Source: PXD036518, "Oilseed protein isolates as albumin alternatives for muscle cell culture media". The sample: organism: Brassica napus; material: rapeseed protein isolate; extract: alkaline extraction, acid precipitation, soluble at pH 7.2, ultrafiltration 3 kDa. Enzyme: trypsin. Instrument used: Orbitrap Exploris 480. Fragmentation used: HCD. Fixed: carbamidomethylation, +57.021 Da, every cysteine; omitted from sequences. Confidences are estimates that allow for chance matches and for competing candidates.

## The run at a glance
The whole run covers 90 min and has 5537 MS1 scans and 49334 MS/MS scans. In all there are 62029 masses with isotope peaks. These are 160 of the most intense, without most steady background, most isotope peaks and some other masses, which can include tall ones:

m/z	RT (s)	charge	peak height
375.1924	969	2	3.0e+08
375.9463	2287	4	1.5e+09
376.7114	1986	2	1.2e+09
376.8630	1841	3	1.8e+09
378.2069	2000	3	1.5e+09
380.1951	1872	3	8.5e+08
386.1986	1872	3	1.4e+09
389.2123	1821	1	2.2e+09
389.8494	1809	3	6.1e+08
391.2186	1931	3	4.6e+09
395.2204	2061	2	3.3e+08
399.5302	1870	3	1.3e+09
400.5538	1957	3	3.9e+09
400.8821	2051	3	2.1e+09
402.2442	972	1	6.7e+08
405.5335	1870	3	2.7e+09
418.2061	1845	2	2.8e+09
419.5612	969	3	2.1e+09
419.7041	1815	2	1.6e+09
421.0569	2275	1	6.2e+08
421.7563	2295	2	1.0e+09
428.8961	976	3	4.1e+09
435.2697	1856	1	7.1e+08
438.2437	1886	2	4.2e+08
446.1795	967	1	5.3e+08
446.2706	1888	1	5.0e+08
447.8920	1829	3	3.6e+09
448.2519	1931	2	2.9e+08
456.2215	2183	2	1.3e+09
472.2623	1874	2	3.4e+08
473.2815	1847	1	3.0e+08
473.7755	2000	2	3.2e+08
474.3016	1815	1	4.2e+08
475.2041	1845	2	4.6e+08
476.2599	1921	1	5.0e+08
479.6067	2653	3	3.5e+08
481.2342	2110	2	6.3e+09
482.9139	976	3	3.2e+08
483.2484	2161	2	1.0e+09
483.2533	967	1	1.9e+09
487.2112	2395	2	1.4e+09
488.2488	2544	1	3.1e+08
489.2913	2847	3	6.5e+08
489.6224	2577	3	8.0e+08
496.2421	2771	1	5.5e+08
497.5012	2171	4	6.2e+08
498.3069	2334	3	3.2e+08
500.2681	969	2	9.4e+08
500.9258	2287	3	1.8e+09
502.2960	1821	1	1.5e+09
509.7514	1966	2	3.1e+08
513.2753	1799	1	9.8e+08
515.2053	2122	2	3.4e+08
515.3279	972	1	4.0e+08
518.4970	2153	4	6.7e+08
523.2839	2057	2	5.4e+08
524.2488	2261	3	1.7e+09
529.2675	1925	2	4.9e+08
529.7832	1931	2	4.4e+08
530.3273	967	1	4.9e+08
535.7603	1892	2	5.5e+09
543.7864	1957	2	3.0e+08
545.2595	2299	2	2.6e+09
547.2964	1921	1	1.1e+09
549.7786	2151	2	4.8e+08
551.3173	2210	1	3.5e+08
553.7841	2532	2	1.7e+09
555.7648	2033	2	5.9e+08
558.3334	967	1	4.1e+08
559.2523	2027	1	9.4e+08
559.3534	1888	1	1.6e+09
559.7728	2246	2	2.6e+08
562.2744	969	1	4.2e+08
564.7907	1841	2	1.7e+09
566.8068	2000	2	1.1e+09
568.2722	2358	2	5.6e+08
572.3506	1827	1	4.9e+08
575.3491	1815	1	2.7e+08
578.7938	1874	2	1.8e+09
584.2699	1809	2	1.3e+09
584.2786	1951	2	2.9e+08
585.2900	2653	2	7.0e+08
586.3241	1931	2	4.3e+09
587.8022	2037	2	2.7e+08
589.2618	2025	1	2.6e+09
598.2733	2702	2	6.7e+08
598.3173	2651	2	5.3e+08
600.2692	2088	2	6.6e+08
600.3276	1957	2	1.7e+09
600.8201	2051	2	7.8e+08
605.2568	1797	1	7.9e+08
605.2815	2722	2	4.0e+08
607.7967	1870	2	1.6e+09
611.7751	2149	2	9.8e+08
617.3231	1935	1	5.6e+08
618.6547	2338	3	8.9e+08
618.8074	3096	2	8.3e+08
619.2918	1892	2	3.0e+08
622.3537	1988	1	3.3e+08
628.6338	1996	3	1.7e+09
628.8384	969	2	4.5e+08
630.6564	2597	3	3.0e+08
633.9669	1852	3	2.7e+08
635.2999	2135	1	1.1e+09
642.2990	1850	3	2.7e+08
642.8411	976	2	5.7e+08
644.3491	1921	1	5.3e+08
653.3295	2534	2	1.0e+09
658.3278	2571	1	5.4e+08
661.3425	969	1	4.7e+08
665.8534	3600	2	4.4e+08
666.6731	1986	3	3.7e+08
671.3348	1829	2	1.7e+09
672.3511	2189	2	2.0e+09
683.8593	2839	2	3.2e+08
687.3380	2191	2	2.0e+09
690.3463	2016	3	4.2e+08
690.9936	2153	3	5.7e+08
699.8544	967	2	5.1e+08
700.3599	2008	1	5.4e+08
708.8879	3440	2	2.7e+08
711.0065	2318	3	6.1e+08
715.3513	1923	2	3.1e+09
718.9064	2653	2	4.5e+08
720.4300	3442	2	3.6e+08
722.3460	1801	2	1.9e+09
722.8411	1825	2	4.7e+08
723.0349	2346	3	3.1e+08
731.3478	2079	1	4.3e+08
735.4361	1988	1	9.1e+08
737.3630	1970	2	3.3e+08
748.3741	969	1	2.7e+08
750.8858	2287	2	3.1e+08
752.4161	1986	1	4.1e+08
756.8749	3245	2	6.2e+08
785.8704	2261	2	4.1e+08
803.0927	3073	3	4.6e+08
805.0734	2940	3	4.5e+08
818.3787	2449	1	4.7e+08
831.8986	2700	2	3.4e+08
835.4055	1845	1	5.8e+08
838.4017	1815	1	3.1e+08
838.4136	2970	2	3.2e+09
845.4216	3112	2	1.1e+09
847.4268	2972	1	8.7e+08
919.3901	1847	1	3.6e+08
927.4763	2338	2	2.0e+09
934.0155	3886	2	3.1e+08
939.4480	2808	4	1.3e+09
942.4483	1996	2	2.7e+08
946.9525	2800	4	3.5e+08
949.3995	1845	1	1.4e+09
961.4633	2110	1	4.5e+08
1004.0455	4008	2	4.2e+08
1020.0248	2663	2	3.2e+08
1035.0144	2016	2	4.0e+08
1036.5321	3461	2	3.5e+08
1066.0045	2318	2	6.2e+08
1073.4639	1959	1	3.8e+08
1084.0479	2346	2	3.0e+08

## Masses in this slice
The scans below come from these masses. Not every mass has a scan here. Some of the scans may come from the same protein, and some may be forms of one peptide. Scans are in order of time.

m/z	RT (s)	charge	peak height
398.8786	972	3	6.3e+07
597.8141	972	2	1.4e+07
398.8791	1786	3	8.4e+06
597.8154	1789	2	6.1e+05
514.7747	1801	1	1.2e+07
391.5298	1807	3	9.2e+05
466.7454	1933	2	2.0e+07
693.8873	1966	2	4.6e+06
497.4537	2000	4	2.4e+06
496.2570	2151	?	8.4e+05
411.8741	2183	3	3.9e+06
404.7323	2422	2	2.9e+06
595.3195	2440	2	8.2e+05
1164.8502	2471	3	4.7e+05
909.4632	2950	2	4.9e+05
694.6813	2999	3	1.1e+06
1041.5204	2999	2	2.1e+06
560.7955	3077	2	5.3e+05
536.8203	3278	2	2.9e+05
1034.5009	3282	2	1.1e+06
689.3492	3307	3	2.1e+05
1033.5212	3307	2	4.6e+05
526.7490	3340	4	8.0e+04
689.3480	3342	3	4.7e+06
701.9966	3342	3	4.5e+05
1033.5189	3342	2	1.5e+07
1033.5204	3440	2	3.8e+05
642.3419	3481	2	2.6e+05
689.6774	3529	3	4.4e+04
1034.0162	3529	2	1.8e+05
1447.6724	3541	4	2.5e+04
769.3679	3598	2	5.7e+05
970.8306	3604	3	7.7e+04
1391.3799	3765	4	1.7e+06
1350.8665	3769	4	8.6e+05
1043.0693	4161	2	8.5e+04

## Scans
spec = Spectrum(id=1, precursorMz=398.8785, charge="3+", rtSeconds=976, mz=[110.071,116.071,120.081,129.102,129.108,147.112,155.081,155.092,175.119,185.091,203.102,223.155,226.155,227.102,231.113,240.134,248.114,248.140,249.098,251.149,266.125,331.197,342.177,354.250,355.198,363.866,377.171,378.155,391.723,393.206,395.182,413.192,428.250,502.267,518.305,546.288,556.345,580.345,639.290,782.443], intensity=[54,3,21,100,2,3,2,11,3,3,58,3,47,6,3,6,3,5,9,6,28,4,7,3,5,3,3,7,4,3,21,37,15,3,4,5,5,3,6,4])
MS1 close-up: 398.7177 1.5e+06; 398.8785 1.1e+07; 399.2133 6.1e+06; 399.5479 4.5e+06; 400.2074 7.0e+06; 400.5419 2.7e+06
Candidate: HQFPEKPKPS
Estimated probability: 99%
Protein: hypothetical protein (BnaA01g24560D, A0A078H9R3)
Marked peaks:
immonium H	110.071
immonium F	120.081
y2-H2O	185.091
y2	203.102
internal KP	226.155
internal PE	227.102
b2-H2O	248.114
b2-NH3	249.098
b2	266.125
y3	331.197
internal KPK	354.250
internal PEK	355.198
y7^2	391.723
p-NH3^3	393.206
b3-H2O	395.182
b3	413.192
y4	428.250
internal FPEK	502.267
y5	556.345
internal PEKPK	580.345
b5	639.290
y7	782.443

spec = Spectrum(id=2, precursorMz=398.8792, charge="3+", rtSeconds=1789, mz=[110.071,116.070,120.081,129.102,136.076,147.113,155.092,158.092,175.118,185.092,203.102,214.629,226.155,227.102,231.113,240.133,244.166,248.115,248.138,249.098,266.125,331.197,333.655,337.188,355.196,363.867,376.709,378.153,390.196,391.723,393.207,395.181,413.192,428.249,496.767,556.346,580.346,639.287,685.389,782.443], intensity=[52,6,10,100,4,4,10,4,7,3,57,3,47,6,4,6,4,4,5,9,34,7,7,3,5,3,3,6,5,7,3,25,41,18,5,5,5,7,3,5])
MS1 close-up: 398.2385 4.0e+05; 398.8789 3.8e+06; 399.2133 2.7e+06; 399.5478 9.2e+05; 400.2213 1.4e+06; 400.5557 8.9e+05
Same precursor as scan 1, but 14 min later. Shared peaks include that scan's b3, b5, y2, y3, y4, y5, y7 and y7^2.
Candidate: HQFPEKPKPS
Estimated probability: 99%
Protein: hypothetical protein (BnaA01g24560D, A0A078H9R3)
Marked peaks:
immonium H	110.071
immonium F	120.081
y2-H2O	185.092
y2	203.102
y4^2	214.629
internal KP	226.155
internal PE	227.102
b2-H2O	248.115
b2-NH3	249.098
b2	266.125
y3	331.197
internal PEK-H2O	337.188
internal PEK	355.196
y7^2	391.723
p-NH3^3	393.207
b3-H2O	395.181
b3	413.192
y4	428.249
b8^2	496.767
y5	556.346
internal PEKPK	580.346
b5	639.287
y6	685.389
y7	782.443

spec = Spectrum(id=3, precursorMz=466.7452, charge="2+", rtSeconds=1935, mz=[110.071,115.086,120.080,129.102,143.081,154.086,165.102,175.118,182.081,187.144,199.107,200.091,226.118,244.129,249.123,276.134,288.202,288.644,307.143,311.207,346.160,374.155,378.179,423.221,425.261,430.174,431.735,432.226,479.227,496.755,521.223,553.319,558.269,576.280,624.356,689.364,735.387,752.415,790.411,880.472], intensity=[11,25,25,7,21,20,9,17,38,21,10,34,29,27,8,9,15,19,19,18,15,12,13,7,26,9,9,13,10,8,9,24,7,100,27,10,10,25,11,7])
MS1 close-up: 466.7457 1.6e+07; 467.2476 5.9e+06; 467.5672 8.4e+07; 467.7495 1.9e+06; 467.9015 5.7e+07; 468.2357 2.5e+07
Candidate: AATLPTACK
Estimated probability: 99%
Protein: Bifunctional inhibitor/plant lipid transfer protein/seed storage helical domain-containing protein (HID58_023011, A0ABQ8D0W0)
Marked peaks:
a2	115.086
y1-H2O	129.102
b2	143.081
b3-H2O	226.118
b3	244.129
y5^2	288.644
y2	307.143
y3	378.179
internal PTAC	430.174
y4	479.227
y5-H2O	558.269
y5	576.280
y6	689.364
y7	790.411

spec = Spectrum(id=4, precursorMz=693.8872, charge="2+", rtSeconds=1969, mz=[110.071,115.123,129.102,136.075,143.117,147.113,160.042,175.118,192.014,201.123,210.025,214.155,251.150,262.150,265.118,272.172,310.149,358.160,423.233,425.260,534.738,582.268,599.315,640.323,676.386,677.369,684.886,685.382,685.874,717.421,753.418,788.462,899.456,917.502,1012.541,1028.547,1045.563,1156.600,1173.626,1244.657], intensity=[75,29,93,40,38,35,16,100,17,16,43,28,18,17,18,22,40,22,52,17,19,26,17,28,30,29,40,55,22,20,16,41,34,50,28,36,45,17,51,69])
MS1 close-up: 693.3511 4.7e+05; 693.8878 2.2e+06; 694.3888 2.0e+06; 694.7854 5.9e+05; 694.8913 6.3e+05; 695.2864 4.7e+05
Candidate: K(+14.02)AQQEASAALLSR
Estimated probability: 90%
Protein: UspA domain-containing protein (HID58_044359, A0ABQ8BJ47)
Marked peaks:
a1	115.123
y1	175.118
internal LS	201.123
b2	214.155
y2	262.150
b5	599.315
p-H2O^2	684.886
p-H2O^2 13C	685.382
y7	717.421
y8	788.462
b9	899.456
y9	917.502
b10	1012.541
y10	1045.563
y11-NH3	1156.600
y11	1173.626
y12	1244.657

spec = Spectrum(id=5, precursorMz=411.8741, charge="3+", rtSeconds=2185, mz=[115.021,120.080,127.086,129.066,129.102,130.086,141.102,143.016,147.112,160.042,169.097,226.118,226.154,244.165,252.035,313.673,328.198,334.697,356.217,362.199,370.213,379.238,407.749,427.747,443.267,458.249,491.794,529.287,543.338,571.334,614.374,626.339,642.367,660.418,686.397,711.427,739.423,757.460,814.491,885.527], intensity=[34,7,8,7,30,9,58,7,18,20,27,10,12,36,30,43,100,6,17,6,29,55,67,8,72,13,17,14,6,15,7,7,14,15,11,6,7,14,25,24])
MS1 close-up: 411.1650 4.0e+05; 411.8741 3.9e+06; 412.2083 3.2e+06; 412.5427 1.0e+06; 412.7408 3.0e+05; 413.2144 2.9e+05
Candidate: no reliable match

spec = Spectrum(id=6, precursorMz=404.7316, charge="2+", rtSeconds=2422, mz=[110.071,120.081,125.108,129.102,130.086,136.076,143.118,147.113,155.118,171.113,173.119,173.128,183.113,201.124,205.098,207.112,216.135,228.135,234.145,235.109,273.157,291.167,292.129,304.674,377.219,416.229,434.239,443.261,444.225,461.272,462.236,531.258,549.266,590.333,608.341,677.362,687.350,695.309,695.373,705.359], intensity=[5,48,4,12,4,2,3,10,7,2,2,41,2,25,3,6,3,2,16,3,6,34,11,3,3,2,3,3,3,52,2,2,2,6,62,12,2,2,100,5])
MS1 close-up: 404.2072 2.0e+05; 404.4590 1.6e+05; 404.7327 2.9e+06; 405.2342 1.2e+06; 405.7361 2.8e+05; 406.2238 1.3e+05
Candidate: LSFGLGSK
Estimated probability: 99%
Protein: hypothetical protein (BnaA01g24560D, A0A078H9R3)
Marked peaks:
immonium F	120.081
y1-H2O	129.102
y1-NH3	130.086
internal GL-CO	143.118
y1	147.113
internal GL	171.113
a2	173.128
b2-H2O	183.113
b2	201.124
internal FG	205.098
internal SF-CO	207.112
y2-H2O	216.135
internal GLG	228.135
y2	234.145
internal SF	235.109
y3-H2O	273.157
y3	291.167
internal SFG	292.129
y6^2	304.674
y5-H2O	443.261
y5	461.272
y6-H2O	590.333
y6	608.341
y7-H2O	677.362
y7	695.373

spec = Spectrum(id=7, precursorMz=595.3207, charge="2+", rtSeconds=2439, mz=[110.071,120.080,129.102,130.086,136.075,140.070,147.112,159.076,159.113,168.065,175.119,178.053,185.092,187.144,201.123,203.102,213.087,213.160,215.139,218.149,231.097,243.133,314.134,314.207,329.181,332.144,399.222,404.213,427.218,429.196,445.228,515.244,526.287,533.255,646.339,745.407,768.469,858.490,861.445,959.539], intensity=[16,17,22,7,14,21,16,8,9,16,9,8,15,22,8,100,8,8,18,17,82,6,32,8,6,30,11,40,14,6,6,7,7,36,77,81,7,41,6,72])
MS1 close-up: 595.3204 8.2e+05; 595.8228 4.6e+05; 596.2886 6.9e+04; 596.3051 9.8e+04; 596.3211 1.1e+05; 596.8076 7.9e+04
Candidate: TETLVLEGEAK
Estimated probability: 99%
Protein: UspA domain-containing protein (HID58_044359, A0ABQ8BJ47)
Marked peaks:
y1-H2O	129.102
y1-NH3	130.086
y1	147.112
internal TL-CO	187.144
y2-NH3	201.123
a2	203.102
b2-H2O	213.087
internal LV	213.160
internal TL	215.139
y2	218.149
b2	231.097
internal LE	243.133
b3-H2O	314.134
internal TLV	314.207
y3-H2O	329.181
b3	332.144
internal VLEG	399.222
y4	404.213
b4-H2O	427.218
internal LEGE	429.196
b4	445.228
y5-H2O	515.244
b5-H2O	526.287
y5	533.255
y6	646.339
y7	745.407
y8	858.490
y9	959.539

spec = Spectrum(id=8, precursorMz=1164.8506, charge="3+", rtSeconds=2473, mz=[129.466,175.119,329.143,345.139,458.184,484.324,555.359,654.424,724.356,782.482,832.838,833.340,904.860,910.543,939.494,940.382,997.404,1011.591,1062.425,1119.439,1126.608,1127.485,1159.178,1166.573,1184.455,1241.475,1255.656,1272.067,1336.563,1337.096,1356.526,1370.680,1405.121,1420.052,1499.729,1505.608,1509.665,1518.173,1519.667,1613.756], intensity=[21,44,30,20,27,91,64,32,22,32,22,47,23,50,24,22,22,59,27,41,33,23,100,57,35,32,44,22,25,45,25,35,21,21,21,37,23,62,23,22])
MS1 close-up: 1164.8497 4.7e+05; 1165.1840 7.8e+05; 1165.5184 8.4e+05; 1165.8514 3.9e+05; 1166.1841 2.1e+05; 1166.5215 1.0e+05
Candidate: (+42.01)-ATNEPEHENRDAEESGANEDEDTGAQVAPIVR
Estimated probability: 99%
Protein: hypothetical protein (BnaC08g45160D, A0A078F627)
Marked peaks:
y1	175.119
b3	329.143
internal TNE	345.139
b4	458.184
y4	484.324
y5	555.359
y6	654.424
y7	782.482
b14^2	832.838
b16^2	904.860
y9	910.543
b17^2	940.382
b18^2	997.404
y10	1011.591
b20^2	1119.439
y11	1126.608
p-NH3^3	1159.178
b22^2	1241.475
y12	1255.656
y24^2	1272.067
y13	1370.680
y26^2	1405.121
b26^2	1420.052
y14	1499.729
y28-NH3^2	1509.665
y28^2	1518.173
y15	1613.756

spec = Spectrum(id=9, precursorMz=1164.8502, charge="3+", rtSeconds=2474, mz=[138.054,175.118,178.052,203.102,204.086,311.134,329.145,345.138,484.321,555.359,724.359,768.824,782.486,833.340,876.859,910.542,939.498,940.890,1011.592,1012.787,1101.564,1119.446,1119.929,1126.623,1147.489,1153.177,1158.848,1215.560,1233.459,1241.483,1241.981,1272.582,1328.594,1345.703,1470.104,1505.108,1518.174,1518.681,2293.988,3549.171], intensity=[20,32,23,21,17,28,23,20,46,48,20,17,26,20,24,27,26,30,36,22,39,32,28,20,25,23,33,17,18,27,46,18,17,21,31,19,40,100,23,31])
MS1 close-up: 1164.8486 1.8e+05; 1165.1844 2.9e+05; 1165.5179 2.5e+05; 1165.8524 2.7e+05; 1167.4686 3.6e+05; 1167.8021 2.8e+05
The same precursor as scan 8 and at about the same time. Recurring here: scan 8's y1, y4, y5, y7, y9, y10, y11 and y28^2.
Candidate: (+42.01)-ATNEPEHENRDAEESGANEDEDTGAQVAPIVR
Estimated probability: 90%
Protein: hypothetical protein (BnaC08g45160D, A0A078F627)
Marked peaks:
y1	175.118
b3-H2O	311.134
b3	329.145
internal TNE	345.138
y4	484.321
y5	555.359
y7	782.486
y9	910.542
y10	1011.592
b20^2	1119.446
y11	1126.623
p-H2O^3	1158.848
b22^2	1241.483
b22^2 13C	1241.981
b28^2	1505.108
y28^2	1518.174
y28^2 13C	1518.681

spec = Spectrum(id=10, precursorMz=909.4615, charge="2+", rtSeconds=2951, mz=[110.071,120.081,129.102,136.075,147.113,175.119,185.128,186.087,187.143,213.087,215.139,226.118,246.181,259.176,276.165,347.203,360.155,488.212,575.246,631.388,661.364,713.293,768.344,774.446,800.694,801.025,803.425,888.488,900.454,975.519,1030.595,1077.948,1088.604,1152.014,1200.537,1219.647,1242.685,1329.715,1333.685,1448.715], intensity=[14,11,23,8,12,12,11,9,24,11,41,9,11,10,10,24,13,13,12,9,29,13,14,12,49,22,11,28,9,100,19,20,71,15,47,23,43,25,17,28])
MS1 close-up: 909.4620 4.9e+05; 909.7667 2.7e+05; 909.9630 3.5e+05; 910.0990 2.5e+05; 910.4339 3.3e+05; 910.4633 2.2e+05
Candidate: LAGQDNMLSNINTVATR
Estimated probability: 99%
Protein: hypothetical protein (BnaA01g24560D, A0A078H9R3)
Marked peaks:
y1	175.119
b2	185.128
internal GQ	186.087
y2	276.165
y3	347.203
y6	661.364
b7-NH3	713.293
y7	774.446
y8	888.488
p-H2O^2	900.454
y9	975.519
y10	1088.604
y11	1219.647
y12	1333.685
y13	1448.715

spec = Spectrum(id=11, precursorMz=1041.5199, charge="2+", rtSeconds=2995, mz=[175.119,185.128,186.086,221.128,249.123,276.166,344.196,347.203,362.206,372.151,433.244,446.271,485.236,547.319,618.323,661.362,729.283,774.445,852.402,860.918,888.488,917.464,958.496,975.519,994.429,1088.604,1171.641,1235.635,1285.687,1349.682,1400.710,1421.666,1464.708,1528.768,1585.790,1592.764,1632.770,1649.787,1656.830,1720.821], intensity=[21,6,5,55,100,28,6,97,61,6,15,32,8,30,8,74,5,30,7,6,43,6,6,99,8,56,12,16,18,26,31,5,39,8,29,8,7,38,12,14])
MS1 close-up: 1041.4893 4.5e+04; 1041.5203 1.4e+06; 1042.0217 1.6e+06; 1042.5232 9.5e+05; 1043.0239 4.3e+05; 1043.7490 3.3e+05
Relative to scan 10, the neutral mass is about 264.12 Da heavier. The peaks in common include that scan's y1, y2, y3, y6, y7, y8, y9 and y10.
Candidate: TFLAGQDNM(+15.99)LSNINTVATR
Estimated probability: 99%
Protein: hypothetical protein (BnaA01g24560D, A0A078H9R3)
Marked peaks:
y1	175.119
internal LA	185.128
internal GQ	186.086
a2	221.128
b2	249.123
y2	276.166
b3-H2O	344.196
y3	347.203
b3	362.206
internal AGQD	372.151
b4	433.244
y4	446.271
y5	547.319
b6	618.323
y6	661.362
y7	774.445
y16-NH3^2	852.402
y16^2	860.918
y8	888.488
y17^2	917.464
y9-NH3	958.496
y9	975.519
b9	994.429
y10	1088.604
y11-CH4SO	1171.641
y11	1235.635
y12-CH4SO	1285.687
y12	1349.682
y13-CH4SO	1400.710
b13	1421.666
y13	1464.708
y14-CH4SO	1528.768
y15-CH4SO	1585.790
y14	1592.764
y15-NH3	1632.770
y15	1649.787
y16-CH4SO	1656.830
y16	1720.821

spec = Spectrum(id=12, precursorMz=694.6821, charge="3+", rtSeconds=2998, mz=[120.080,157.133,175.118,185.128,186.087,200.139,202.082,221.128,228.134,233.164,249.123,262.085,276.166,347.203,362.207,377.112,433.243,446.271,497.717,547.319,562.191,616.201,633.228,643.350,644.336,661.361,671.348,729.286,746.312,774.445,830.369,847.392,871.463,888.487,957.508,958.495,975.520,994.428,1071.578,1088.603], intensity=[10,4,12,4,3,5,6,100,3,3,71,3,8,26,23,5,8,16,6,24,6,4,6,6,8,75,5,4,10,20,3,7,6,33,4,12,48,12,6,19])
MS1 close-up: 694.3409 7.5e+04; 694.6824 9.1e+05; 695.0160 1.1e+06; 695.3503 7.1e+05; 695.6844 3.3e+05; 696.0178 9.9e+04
Same neutral mass as scan 11, at another charge and at about the same time. Recurring here: that scan's y3, y4, y5, y6, y7, y8, y9 and y10.
Candidate: TFLAGQDNM(+15.99)LSNINTVATR
Estimated probability: 99%
Protein: hypothetical protein (BnaA01g24560D, A0A078H9R3)
Marked peaks:
immonium F	120.080
internal LA-CO	157.133
y1	175.118
internal LA	185.128
internal GQ	186.087
internal NI-CO	200.139
internal SN	202.082
a2	221.128
internal NI	228.134
b2	249.123
internal NM(+15.99)	262.085
y2	276.166
y3	347.203
b3	362.207
internal DNM(+15.99)	377.112
b4	433.243
y4	446.271
y5	547.319
y6-H2O	643.350
y6-NH3	644.336
y6	661.361
y7	774.445
b8-NH3	830.369
b8	847.392
y8-NH3	871.463
y8	888.487
y9-H2O	957.508
y9-NH3	958.495
y9	975.520
b9	994.428
y10-NH3	1071.578
y10	1088.603

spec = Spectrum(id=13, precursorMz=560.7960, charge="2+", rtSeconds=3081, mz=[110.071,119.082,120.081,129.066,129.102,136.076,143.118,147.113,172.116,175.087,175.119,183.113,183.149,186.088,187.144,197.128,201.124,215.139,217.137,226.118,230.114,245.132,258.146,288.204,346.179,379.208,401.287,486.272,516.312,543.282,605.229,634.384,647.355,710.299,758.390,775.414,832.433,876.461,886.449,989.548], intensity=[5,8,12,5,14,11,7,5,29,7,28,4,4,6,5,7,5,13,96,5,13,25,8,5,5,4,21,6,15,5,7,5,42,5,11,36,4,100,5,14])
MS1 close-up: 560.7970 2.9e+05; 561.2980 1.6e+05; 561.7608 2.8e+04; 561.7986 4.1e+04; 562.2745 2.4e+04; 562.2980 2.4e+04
Candidate: MLTQMDLLR
Estimated probability: 99%
Protein: CBS domain-containing protein (HID58_021587, A0ABQ8CWW3)
Marked peaks:
y1	175.119
internal LT-CO	187.144
internal LT-H2O	197.128
internal LT	215.139
a2	217.137
internal TQ	230.114
b2	245.132
y2	288.204
b3	346.179
y6-H2O^2	379.208
y3	401.287
y8-H2O^2	486.272
y4	516.312
y5	647.355
y6-NH3	758.390
y6	775.414
y7	876.461
y8	989.548

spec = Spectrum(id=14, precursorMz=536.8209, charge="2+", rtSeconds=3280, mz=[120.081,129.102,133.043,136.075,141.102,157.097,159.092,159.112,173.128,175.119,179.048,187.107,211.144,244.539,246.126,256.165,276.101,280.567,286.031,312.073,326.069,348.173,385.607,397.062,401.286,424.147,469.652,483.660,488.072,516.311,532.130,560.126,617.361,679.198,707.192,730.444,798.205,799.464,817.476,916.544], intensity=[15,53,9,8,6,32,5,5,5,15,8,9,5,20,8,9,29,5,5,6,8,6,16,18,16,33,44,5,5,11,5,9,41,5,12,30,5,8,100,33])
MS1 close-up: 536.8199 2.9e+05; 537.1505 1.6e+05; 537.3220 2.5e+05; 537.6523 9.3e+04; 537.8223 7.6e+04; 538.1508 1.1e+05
Candidate: GVVSLTDIIR
Estimated probability: 99%
Protein: CBS domain-containing protein (HID58_021587, A0ABQ8CWW3)
Marked peaks:
a2	129.102
b2	157.097
internal VS-CO	159.112
y1	175.119
internal VS	187.107
b3	256.165
y3	401.286
y4	516.311
y5	617.361
y6	730.444
y7-H2O	799.464
y7	817.476
y8	916.544

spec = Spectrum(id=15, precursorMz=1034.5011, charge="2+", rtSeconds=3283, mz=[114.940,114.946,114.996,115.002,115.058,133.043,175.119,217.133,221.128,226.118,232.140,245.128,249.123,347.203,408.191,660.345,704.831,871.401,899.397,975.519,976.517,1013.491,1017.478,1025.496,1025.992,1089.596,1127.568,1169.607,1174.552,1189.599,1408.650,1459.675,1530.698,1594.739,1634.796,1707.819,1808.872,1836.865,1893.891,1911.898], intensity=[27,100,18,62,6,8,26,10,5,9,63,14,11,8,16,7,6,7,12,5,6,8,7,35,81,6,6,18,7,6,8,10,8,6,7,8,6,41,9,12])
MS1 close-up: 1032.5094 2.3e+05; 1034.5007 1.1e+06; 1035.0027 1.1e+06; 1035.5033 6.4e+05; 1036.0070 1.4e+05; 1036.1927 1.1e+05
Candidate: MFEQMQSELRKEGIEGR
Estimated probability: 15%
Competing matches: TFLAGQDN(+0.98)MLSN(+0.98)INTVATR (prob. 10%); TFLAGQDN(+0.98)MLSNIN(+0.98)TVATR (prob. 10%)
Marked peaks under the best match:
y1	175.119
y2	232.140
b11^2	704.831
p-H2O^2	1025.496
p-NH3^2	1025.992
b11	1408.650
b13	1594.739
b14	1707.819
a15	1808.872
b15	1836.865
b16	1893.891

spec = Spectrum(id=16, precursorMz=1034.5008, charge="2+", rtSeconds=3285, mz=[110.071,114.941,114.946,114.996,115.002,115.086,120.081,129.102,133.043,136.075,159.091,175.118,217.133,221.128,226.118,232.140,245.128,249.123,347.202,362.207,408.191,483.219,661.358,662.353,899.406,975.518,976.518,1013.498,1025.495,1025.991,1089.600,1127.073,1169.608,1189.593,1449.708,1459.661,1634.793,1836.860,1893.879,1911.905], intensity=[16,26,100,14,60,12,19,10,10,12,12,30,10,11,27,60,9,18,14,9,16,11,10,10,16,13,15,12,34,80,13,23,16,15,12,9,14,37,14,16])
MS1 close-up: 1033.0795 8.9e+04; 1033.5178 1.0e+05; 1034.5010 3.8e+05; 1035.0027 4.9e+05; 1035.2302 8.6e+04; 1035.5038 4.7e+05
Candidate: TFLAGQDNMLSN(+0.98)INTVATR via the M+1 peak
Estimated probability: 35%
Competing matches: TFLAGQ(+0.98)DNMLSN(+0.98)INTVATR (prob. 25%); TFLAGQ(+0.98)DNMLSNIN(+0.98)TVATR (prob. 15%); TFLAGQ(+0.98)DN(+0.98)MLSNINTVATR (prob. 5%)
Protein: hypothetical protein (BnaA01g24560D, A0A078H9R3), if the peptide is right
Marked peaks under the best match:
immonium F	120.081
y1	175.118
a2	221.128
b2	249.123
y3	347.202
b3	362.207
y6	661.358
y9	976.518
p-NH3^2	1025.495
p-NH3^2 13C	1025.991
y10	1089.600
y13	1449.708
y15	1634.793

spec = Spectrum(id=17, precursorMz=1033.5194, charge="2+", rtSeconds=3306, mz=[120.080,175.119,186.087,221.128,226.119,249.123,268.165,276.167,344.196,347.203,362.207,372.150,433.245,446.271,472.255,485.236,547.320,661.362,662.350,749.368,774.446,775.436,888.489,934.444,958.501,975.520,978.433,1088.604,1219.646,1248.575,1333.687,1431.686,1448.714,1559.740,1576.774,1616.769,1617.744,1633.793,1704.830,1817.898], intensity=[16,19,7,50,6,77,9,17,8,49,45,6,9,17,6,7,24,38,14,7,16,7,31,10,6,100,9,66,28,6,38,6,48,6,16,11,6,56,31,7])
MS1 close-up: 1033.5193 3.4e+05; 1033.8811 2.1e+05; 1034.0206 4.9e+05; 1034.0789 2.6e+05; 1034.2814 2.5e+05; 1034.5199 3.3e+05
Relative to scan 12, the neutral mass is about 16.00 Da lighter. Shared peaks include scan 12's y3, y4, y5, y6, y7, y8, y9 and y10. Shifted by that mass: scan 12's b9 to 978.433.
Candidate: TFLAGQDNMLSNINTVATR
Estimated probability: 99%
Protein: hypothetical protein (BnaA01g24560D, A0A078H9R3)
Marked peaks:
immonium F	120.080
y1	175.119
internal GQ	186.087
a2	221.128
b2	249.123
y2	276.167
b3-H2O	344.196
y3	347.203
b3	362.207
internal AGQD	372.150
b4	433.245
y4	446.271
b5-H2O	472.255
y5	547.320
y6	661.362
y7	774.446
y8	888.489
y9-NH3	958.501
y9	975.520
b9	978.433
y10	1088.604
y11	1219.646
y12	1333.687
y13-NH3	1431.686
y13	1448.714
y14-NH3	1559.740
y14	1576.774
y15-NH3	1616.769
y15	1633.793
y16	1704.830

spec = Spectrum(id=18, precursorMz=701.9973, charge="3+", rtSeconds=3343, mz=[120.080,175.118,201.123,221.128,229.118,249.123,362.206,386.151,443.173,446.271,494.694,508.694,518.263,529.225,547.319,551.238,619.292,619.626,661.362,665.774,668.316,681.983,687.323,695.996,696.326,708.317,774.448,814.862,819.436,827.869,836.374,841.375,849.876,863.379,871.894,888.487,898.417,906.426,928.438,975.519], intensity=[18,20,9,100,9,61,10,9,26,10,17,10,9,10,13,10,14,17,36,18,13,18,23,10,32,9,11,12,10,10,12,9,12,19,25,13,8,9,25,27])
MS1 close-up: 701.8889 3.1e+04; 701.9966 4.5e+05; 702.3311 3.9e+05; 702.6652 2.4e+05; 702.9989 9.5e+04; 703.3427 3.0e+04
Against scan 17, the neutral mass is about 37.95 Da heavier. The peaks in common include that scan's b3, y1, y4, y5, y6, y7, y8 and y9.
Candidate: TFLAGQDNMLSNINTVATR and a calcium ion in place of two protons (+37.947 Da), position not fixed by the fragments
Estimated probability: 90%
Protein: hypothetical protein (BnaA01g24560D, A0A078H9R3)
Marked peaks:
immonium F	120.080
y1	175.118
internal LS	201.123
a2	221.128
b2	249.123
b3	362.206
y4	446.271
y5	547.319
y17^3	619.292
y17^3 13C	619.626
y6	661.362
y18^3	668.316
p-H2O^3	695.996
p-NH3^3	696.326
y7	774.448
y15^2	836.374
y16-NH3^2	863.379
y16^2	871.894
y8	888.487
y17^2	928.438
y9	975.519

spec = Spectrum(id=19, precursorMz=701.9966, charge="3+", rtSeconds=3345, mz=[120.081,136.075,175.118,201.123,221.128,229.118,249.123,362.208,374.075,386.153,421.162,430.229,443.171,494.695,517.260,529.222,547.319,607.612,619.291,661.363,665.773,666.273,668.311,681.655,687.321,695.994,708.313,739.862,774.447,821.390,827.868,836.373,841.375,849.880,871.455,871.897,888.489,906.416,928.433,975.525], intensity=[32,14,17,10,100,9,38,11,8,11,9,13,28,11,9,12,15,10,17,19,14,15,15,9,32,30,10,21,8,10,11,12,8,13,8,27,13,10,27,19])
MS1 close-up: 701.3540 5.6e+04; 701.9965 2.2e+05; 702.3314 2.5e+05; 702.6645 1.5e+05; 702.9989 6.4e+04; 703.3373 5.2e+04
The same precursor as scan 18 and at about the same time. The peaks in common include scan 18's y7, y8, y9, y15^2, y16^2, y17^2, y17^3 and y18^3.
Candidate: TFLAGQDNMLSNINTVATR with a calcium ion in place of two protons (+37.947 Da) (unlocalised)
Estimated probability: 90%
Protein: hypothetical protein (BnaA01g24560D, A0A078H9R3)
Marked peaks:
immonium F	120.081
y1	175.118
internal LS	201.123
a2	221.128
b2	249.123
b3	362.208
y5	547.319
y17^3	619.291
y6	661.363
y18^3	668.311
p-H2O^3	695.994
y7	774.447
y15-NH3^2	827.868
y15^2	836.373
y8-NH3	871.455
y16^2	871.897
y8	888.489
y17^2	928.433
y9	975.525

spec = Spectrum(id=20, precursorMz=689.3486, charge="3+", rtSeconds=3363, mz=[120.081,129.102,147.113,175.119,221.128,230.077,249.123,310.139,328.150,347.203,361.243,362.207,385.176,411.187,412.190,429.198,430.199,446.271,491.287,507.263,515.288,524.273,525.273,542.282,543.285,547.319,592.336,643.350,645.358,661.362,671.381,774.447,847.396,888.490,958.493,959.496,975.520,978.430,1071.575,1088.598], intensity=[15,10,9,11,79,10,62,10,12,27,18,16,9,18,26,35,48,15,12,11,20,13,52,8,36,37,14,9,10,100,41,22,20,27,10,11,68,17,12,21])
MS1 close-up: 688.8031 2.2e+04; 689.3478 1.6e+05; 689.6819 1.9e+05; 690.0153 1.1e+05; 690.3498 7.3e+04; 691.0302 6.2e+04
The same neutral mass as scan 17, at another charge. The peaks in common include scan 17's y3, y4, y5, y6, y7, y8, y9 and y10.
Candidate: TFLAGQDNMLSNINTVATR
Estimated probability: 99%
Protein: hypothetical protein (BnaA01g24560D, A0A078H9R3)
Marked peaks:
immonium F	120.081
y1	175.119
a2	221.128
internal DN	230.077
b2	249.123
y3	347.203
b3	362.207
y4	446.271
y5	547.319
y6-H2O	643.350
y6	661.362
y7	774.447
b8	847.396
y8	888.490
y9-NH3	958.493
y9-NH3 13C	959.496
y9	975.520
b9	978.430
y10-NH3	1071.575
y10	1088.598

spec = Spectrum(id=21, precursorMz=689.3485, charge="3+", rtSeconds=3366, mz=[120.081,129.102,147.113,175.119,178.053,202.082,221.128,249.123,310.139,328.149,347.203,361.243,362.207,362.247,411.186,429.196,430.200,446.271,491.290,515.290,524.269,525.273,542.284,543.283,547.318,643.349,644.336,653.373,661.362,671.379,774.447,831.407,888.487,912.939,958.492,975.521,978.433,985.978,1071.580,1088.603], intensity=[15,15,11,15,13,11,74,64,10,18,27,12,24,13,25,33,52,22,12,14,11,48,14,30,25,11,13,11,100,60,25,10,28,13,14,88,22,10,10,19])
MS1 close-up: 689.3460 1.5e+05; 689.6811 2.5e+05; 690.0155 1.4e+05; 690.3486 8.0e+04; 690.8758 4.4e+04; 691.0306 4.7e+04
Same precursor as scan 20 and at about the same time. Shared peaks include that scan's y3, y4, y5, y6, y7, y8, y9 and y10.
Candidate: TFLAGQDNMLSNINTVATR
Estimated probability: 99%
Protein: hypothetical protein (BnaA01g24560D, A0A078H9R3)
Marked peaks:
immonium F	120.081
y1	175.119
internal SN	202.082
a2	221.128
b2	249.123
y3	347.203
b3	362.207
y4	446.271
y5	547.318
y6-H2O	643.349
y6-NH3	644.336
y6	661.362
y7	774.447
y8	888.487
y9-NH3	958.492
y9	975.521
b9	978.433
y10-NH3	1071.580
y10	1088.603

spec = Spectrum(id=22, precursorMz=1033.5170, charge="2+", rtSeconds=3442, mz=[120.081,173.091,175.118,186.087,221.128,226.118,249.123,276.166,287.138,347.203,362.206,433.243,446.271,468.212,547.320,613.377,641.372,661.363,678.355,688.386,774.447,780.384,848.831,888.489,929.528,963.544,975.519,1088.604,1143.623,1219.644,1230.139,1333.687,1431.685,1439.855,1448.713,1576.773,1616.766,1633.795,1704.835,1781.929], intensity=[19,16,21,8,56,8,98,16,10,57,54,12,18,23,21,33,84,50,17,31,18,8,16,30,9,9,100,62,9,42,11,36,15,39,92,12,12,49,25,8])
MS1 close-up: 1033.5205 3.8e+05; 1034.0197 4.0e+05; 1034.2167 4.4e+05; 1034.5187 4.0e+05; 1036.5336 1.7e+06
Same neutral mass as scan 21, in a different charge state. Recurring here: scan 21's y3, y4, y5, y6, y7, y8, y9 and y10.
Candidate: TFLAGQDNMLSNINTVATR
Estimated probability: 99%
Protein: hypothetical protein (BnaA01g24560D, A0A078H9R3)
Marked peaks:
immonium F	120.081
internal AT	173.091
y1	175.118
internal GQ	186.087
a2	221.128
b2	249.123
y2	276.166
y3	347.203
b3	362.206
b4	433.243
y4	446.271
y5	547.320
y6	661.363
y7	774.447
y14-NH3^2	780.384
y8	888.489
y9	975.519
y10	1088.604
y11	1219.644
y12	1333.687
y13-NH3	1431.685
y13	1448.713
y14	1576.773
y15-NH3	1616.766
y15	1633.795
y16	1704.835

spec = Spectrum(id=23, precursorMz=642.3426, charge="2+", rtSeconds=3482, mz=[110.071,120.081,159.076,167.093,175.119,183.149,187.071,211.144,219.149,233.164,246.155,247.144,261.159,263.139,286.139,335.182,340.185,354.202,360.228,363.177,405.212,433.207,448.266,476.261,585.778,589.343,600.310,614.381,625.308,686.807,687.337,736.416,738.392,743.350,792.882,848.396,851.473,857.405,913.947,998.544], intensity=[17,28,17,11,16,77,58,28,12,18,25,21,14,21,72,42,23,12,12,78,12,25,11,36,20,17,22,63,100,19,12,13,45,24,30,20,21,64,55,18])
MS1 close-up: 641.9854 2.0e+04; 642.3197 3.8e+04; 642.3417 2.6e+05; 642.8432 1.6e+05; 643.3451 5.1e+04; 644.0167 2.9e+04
Candidate: GEVFILPAGHPF
Estimated probability: 99%
Protein: hypothetical protein (BnaA01g24560D, A0A078H9R3)
Marked peaks:
immonium H	110.071
immonium F	120.081
a2	159.076
b2	187.071
y2	263.139
b3	286.139
internal VFI	360.228
internal PAGH	363.177
a4	405.212
b4	433.207
y6	625.308
y7	738.392
y8	851.473
y9	998.544

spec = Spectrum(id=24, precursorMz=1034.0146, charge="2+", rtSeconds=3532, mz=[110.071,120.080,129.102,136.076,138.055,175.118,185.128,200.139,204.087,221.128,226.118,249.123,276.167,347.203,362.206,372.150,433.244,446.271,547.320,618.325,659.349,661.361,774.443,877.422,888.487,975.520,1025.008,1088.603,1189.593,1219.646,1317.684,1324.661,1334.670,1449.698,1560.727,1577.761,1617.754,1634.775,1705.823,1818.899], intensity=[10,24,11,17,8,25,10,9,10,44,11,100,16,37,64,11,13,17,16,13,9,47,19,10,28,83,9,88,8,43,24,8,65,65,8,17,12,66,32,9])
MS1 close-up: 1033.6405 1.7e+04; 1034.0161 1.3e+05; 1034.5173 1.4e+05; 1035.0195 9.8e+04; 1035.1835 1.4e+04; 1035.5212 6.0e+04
Relative to scan 17, this peptide measures about 0.99 Da heavier. Shared peaks include scan 17's y4, y5, y6, y7, y8, y9, y10 and y11. Shifted by that mass: scan 17's y12 to 1334.670, y13 to 1449.698, y14 to 1577.761, y15 to 1634.775, y16 to 1705.823.
Candidate: TFLAGQDN(+0.98)MLSNINTVATR
Estimated probability: 99%
Protein: hypothetical protein (BnaA01g24560D, A0A078H9R3)
Marked peaks:
immonium F	120.080
y1	175.118
internal LA	185.128
a2	221.128
b2	249.123
y2	276.167
y3	347.203
b3	362.206
internal AGQD	372.150
b4	433.244
y4	446.271
y5	547.320
b6	618.325
y6	661.361
y7	774.443
y8	888.487
y9	975.520
p-H2O^2	1025.008
y10	1088.603
y11	1219.646
y12	1334.670
y13	1449.698
y14-NH3	1560.727
y14	1577.761
y15-NH3	1617.754
y15	1634.775
y16	1705.823
y17	1818.899

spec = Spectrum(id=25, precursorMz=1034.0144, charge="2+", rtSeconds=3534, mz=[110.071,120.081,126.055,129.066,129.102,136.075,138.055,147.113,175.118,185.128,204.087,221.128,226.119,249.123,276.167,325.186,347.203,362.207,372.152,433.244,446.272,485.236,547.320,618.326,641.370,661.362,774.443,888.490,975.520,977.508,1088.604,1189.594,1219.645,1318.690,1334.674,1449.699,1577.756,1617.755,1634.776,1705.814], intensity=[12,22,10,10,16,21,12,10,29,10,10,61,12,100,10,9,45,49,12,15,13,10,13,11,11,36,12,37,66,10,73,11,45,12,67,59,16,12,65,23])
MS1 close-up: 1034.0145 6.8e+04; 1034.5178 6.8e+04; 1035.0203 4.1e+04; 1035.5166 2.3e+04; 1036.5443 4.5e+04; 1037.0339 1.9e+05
The same precursor as scan 24 and at about the same time. The peaks in common include that scan's y9, y10, y11, y12, y13, y14, y15 and y16.
Candidate: TFLAGQDN(+0.98)MLSNINTVATR
Estimated probability: 99%
Protein: hypothetical protein (BnaA01g24560D, A0A078H9R3)
Marked peaks:
immonium F	120.081
internal AG	129.066
y1	175.118
internal LA	185.128
a2	221.128
b2	249.123
y2	276.167
y3	347.203
b3	362.207
internal AGQD	372.152
b4	433.244
y4	446.272
y5	547.320
b6	618.326
y6	661.362
y7	774.443
y8	888.490
y9	975.520
y10	1088.604
y11	1219.645
y12	1334.674
y13	1449.699
y14	1577.756
y15-NH3	1617.755
y15	1634.776
y16	1705.814

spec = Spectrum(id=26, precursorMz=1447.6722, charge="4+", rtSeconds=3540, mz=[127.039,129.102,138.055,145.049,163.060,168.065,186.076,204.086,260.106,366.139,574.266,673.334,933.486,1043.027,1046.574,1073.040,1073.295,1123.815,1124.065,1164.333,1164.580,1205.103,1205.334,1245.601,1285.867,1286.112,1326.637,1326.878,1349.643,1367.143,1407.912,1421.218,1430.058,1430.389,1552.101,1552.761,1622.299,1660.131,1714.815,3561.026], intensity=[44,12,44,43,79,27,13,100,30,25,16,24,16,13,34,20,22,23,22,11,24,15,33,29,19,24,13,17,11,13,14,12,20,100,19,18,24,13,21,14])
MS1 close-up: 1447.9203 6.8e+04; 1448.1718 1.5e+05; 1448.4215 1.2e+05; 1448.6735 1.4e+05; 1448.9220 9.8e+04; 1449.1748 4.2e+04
Candidate: none found

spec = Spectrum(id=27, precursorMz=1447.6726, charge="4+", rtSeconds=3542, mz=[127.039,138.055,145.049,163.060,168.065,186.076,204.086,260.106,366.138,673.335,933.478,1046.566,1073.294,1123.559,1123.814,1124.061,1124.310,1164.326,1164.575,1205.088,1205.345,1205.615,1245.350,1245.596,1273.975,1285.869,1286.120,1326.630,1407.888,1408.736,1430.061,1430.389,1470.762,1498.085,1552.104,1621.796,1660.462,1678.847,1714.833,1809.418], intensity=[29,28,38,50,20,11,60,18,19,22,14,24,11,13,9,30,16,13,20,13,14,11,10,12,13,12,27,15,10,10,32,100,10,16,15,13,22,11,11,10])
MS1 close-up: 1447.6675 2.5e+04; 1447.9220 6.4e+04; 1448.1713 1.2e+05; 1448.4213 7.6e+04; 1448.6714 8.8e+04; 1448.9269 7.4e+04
Candidate: none found

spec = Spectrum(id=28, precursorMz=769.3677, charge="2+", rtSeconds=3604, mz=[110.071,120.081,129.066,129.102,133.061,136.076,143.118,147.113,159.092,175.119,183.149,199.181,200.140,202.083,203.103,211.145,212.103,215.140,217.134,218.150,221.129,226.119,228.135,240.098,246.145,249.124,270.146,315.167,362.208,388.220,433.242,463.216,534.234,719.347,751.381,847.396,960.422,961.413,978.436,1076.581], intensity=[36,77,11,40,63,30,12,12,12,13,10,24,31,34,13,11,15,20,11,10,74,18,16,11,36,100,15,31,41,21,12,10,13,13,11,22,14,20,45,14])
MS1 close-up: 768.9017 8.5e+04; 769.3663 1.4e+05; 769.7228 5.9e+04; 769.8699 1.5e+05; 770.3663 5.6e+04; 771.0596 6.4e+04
Relative to scan 22, this peptide measures about 528.30 Da lighter. Shared peaks include that scan's b2, b3 and b4. Moved by the same mass: scan 22's y6 to 133.061 (y1 here), y7 to 246.145 (y2 here).
Candidate: TFLAGQDNMLSNIN
Estimated probability: 99%
Protein: hypothetical protein (BnaA01g24560D, A0A078H9R3)
Marked peaks:
immonium F	120.081
internal AG	129.066
y1	133.061
internal SN	202.083
a2	221.129
y2-H2O	228.135
y2	246.145
b2	249.124
internal LSN	315.167
b3	362.208
b4	433.242
b8	847.396
b9-H2O	960.422
b9-NH3	961.413
b9	978.436

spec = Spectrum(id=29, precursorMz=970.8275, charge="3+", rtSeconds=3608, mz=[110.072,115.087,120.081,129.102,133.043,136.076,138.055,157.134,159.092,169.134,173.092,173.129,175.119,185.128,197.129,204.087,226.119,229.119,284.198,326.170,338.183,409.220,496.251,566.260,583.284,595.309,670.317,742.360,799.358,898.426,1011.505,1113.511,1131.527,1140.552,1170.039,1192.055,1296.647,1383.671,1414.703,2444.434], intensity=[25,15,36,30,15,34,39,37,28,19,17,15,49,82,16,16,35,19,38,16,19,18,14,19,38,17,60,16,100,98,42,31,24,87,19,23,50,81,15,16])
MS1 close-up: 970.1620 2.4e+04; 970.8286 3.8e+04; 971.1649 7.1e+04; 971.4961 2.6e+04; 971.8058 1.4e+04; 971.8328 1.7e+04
Candidate: ALVPVESSIESSNTISGVELVESSSAYR
Estimated probability: 99%
Protein: CBS domain-containing protein (HID58_021587, A0ABQ8CWW3)
Marked peaks:
immonium Y	136.076
a2	157.134
internal VP-CO	169.134
y1	175.119
b2	185.128
internal VP	197.129
internal VE	229.119
b3	284.198
internal PVE	326.170
y2	338.183
y3	409.220
y4	496.251
y5-NH3	566.260
y5	583.284
y6	670.317
y7	799.358
y8	898.426
y9	1011.505
y10	1140.552
y12	1296.647
y13	1383.671
b14	1414.703

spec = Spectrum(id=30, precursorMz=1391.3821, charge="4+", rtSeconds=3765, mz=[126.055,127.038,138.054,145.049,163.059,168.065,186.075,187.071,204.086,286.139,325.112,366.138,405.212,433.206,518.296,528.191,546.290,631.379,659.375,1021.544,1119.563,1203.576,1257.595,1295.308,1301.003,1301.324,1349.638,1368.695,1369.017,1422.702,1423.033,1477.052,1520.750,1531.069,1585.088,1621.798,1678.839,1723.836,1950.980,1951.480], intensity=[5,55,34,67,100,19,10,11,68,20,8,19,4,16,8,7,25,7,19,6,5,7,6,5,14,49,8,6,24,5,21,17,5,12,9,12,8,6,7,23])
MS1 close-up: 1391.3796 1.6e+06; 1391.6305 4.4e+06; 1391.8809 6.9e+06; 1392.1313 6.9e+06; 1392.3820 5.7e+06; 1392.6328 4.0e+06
Candidate: unknown

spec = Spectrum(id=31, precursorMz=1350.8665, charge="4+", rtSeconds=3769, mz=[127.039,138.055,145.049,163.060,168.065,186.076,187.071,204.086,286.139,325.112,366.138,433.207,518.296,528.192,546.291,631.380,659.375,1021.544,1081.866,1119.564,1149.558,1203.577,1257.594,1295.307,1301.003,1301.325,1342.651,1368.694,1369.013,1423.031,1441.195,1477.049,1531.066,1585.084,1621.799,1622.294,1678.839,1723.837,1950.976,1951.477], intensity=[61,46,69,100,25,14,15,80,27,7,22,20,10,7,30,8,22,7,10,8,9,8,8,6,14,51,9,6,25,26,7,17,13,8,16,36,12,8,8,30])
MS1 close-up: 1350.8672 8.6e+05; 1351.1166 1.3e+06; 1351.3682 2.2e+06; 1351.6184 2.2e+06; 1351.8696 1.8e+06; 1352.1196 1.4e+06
Candidate: no reliable match

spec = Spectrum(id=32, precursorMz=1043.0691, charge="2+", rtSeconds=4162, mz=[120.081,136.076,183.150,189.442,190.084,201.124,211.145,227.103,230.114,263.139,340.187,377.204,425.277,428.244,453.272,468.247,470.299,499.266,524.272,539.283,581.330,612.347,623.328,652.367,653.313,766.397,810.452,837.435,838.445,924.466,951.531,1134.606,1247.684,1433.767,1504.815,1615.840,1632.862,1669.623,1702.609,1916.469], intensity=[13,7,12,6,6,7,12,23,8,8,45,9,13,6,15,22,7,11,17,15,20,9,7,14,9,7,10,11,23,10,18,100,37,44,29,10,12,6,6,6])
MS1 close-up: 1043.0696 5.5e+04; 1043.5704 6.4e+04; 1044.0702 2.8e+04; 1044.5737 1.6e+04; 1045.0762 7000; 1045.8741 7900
Candidate: LPELQAWLPLSALEFTEK
Estimated probability: 99%
Protein: CBS domain-containing protein (HID58_021587, A0ABQ8CWW3)
Marked peaks:
immonium F	120.081
a2	183.150
internal LS	201.124
b2	211.145
internal PE	227.103
b3	340.187
y3	377.204
a4	425.277
b4	453.272
internal PELQ	468.247
internal LQAW	499.266
y4	524.272
internal PELQA	539.283
b5	581.330
b6	652.367
y5	653.313
y6	766.397
a7	810.452
y7	837.435
b7	838.445
y8	924.466
b8	951.531
y10	1134.606
y11	1247.684
y12	1433.767
y13	1504.815
y14-NH3	1615.840
y14	1632.862

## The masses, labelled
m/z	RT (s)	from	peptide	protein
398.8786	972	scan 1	HQFPEKPKPS	hypothetical protein (A0A078H9R3)
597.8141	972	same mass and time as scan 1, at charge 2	HQFPEKPKPS	hypothetical protein (A0A078H9R3)
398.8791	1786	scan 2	HQFPEKPKPS	hypothetical protein (A0A078H9R3)
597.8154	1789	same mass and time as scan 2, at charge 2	HQFPEKPKPS	hypothetical protein (A0A078H9R3)
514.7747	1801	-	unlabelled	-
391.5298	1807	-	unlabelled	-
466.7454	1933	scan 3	AATLPTACK	Bifunctional inhibitor/plant lipid transfer protein/seed storage helical domain-containing protein (A0ABQ8D0W0)
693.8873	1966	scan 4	K(+14.02)AQQEASAALLSR	UspA domain-containing protein (A0ABQ8BJ47)
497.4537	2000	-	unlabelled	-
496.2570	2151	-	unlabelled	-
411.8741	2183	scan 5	unlabelled	-
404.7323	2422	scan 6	LSFGLGSK	hypothetical protein (A0A078H9R3)
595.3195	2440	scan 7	TETLVLEGEAK	UspA domain-containing protein (A0ABQ8BJ47)
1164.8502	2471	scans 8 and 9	(+42.01)-ATNEPEHENRDAEESGANEDEDTGAQVAPIVR	hypothetical protein (A0A078F627)
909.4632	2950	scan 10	LAGQDNMLSNINTVATR	hypothetical protein (A0A078H9R3)
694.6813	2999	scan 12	TFLAGQDNM(+15.99)LSNINTVATR	hypothetical protein (A0A078H9R3)
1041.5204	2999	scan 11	TFLAGQDNM(+15.99)LSNINTVATR	hypothetical protein (A0A078H9R3)
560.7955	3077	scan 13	MLTQMDLLR	CBS domain-containing protein (A0ABQ8CWW3)
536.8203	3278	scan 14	GVVSLTDIIR	CBS domain-containing protein (A0ABQ8CWW3)
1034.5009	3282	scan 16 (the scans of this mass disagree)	TFLAGQDNMLSN(+0.98)INTVATR via the M+1 peak (only a guess)	hypothetical protein (A0A078H9R3), if the peptide is right
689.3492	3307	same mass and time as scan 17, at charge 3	TFLAGQDNMLSNINTVATR	hypothetical protein (A0A078H9R3)
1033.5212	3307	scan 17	TFLAGQDNMLSNINTVATR	hypothetical protein (A0A078H9R3)
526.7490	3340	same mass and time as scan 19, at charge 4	TFLAGQDNMLSNINTVATR, carrying a calcium ion in place of two protons (+37.947 Da) at an undetermined site	hypothetical protein (A0A078H9R3)
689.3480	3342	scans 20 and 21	TFLAGQDNMLSNINTVATR	hypothetical protein (A0A078H9R3)
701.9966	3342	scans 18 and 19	TFLAGQDNMLSNINTVATR with a calcium ion in place of two protons (+37.947 Da) (unlocalised)	hypothetical protein (A0A078H9R3)
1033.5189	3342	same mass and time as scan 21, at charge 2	TFLAGQDNMLSNINTVATR	hypothetical protein (A0A078H9R3)
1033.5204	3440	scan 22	TFLAGQDNMLSNINTVATR	hypothetical protein (A0A078H9R3)
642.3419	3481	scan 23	GEVFILPAGHPF	hypothetical protein (A0A078H9R3)
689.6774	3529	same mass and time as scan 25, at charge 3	TFLAGQDN(+0.98)MLSNINTVATR	hypothetical protein (A0A078H9R3)
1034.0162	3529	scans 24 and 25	TFLAGQDN(+0.98)MLSNINTVATR	hypothetical protein (A0A078H9R3)
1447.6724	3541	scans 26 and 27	unlabelled	-
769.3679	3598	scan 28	TFLAGQDNMLSNIN	hypothetical protein (A0A078H9R3)
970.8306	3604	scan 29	ALVPVESSIESSNTISGVELVESSSAYR	CBS domain-containing protein (A0ABQ8CWW3)
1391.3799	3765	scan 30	unlabelled	-
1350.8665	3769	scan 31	unlabelled	-
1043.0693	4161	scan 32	LPELQAWLPLSALEFTEK	CBS domain-containing protein (A0ABQ8CWW3)

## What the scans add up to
- Scans 1, 2, 6, 10, 11, 12, 17, 18, 19, 20, 21, 22, 23, 24, 25 and 28: 6 peptides of hypothetical protein (BnaA01g24560D, A0A078H9R3). These scans cover residues 385-396, 420-446 and 467-476 of its 486 residues. Scan 16 may belong here too.
- Scans 4 and 7: 2 peptides of UspA domain-containing protein (HID58_044359, A0ABQ8BJ47). These scans cover residues 110-122 and 134-144 of its 200 residues.
- Scans 13, 14, 29 and 32: 4 peptides of CBS domain-containing protein (HID58_021587, A0ABQ8CWW3). These scans cover residues 153-189, 279-296 and 339-348 of its 355 residues.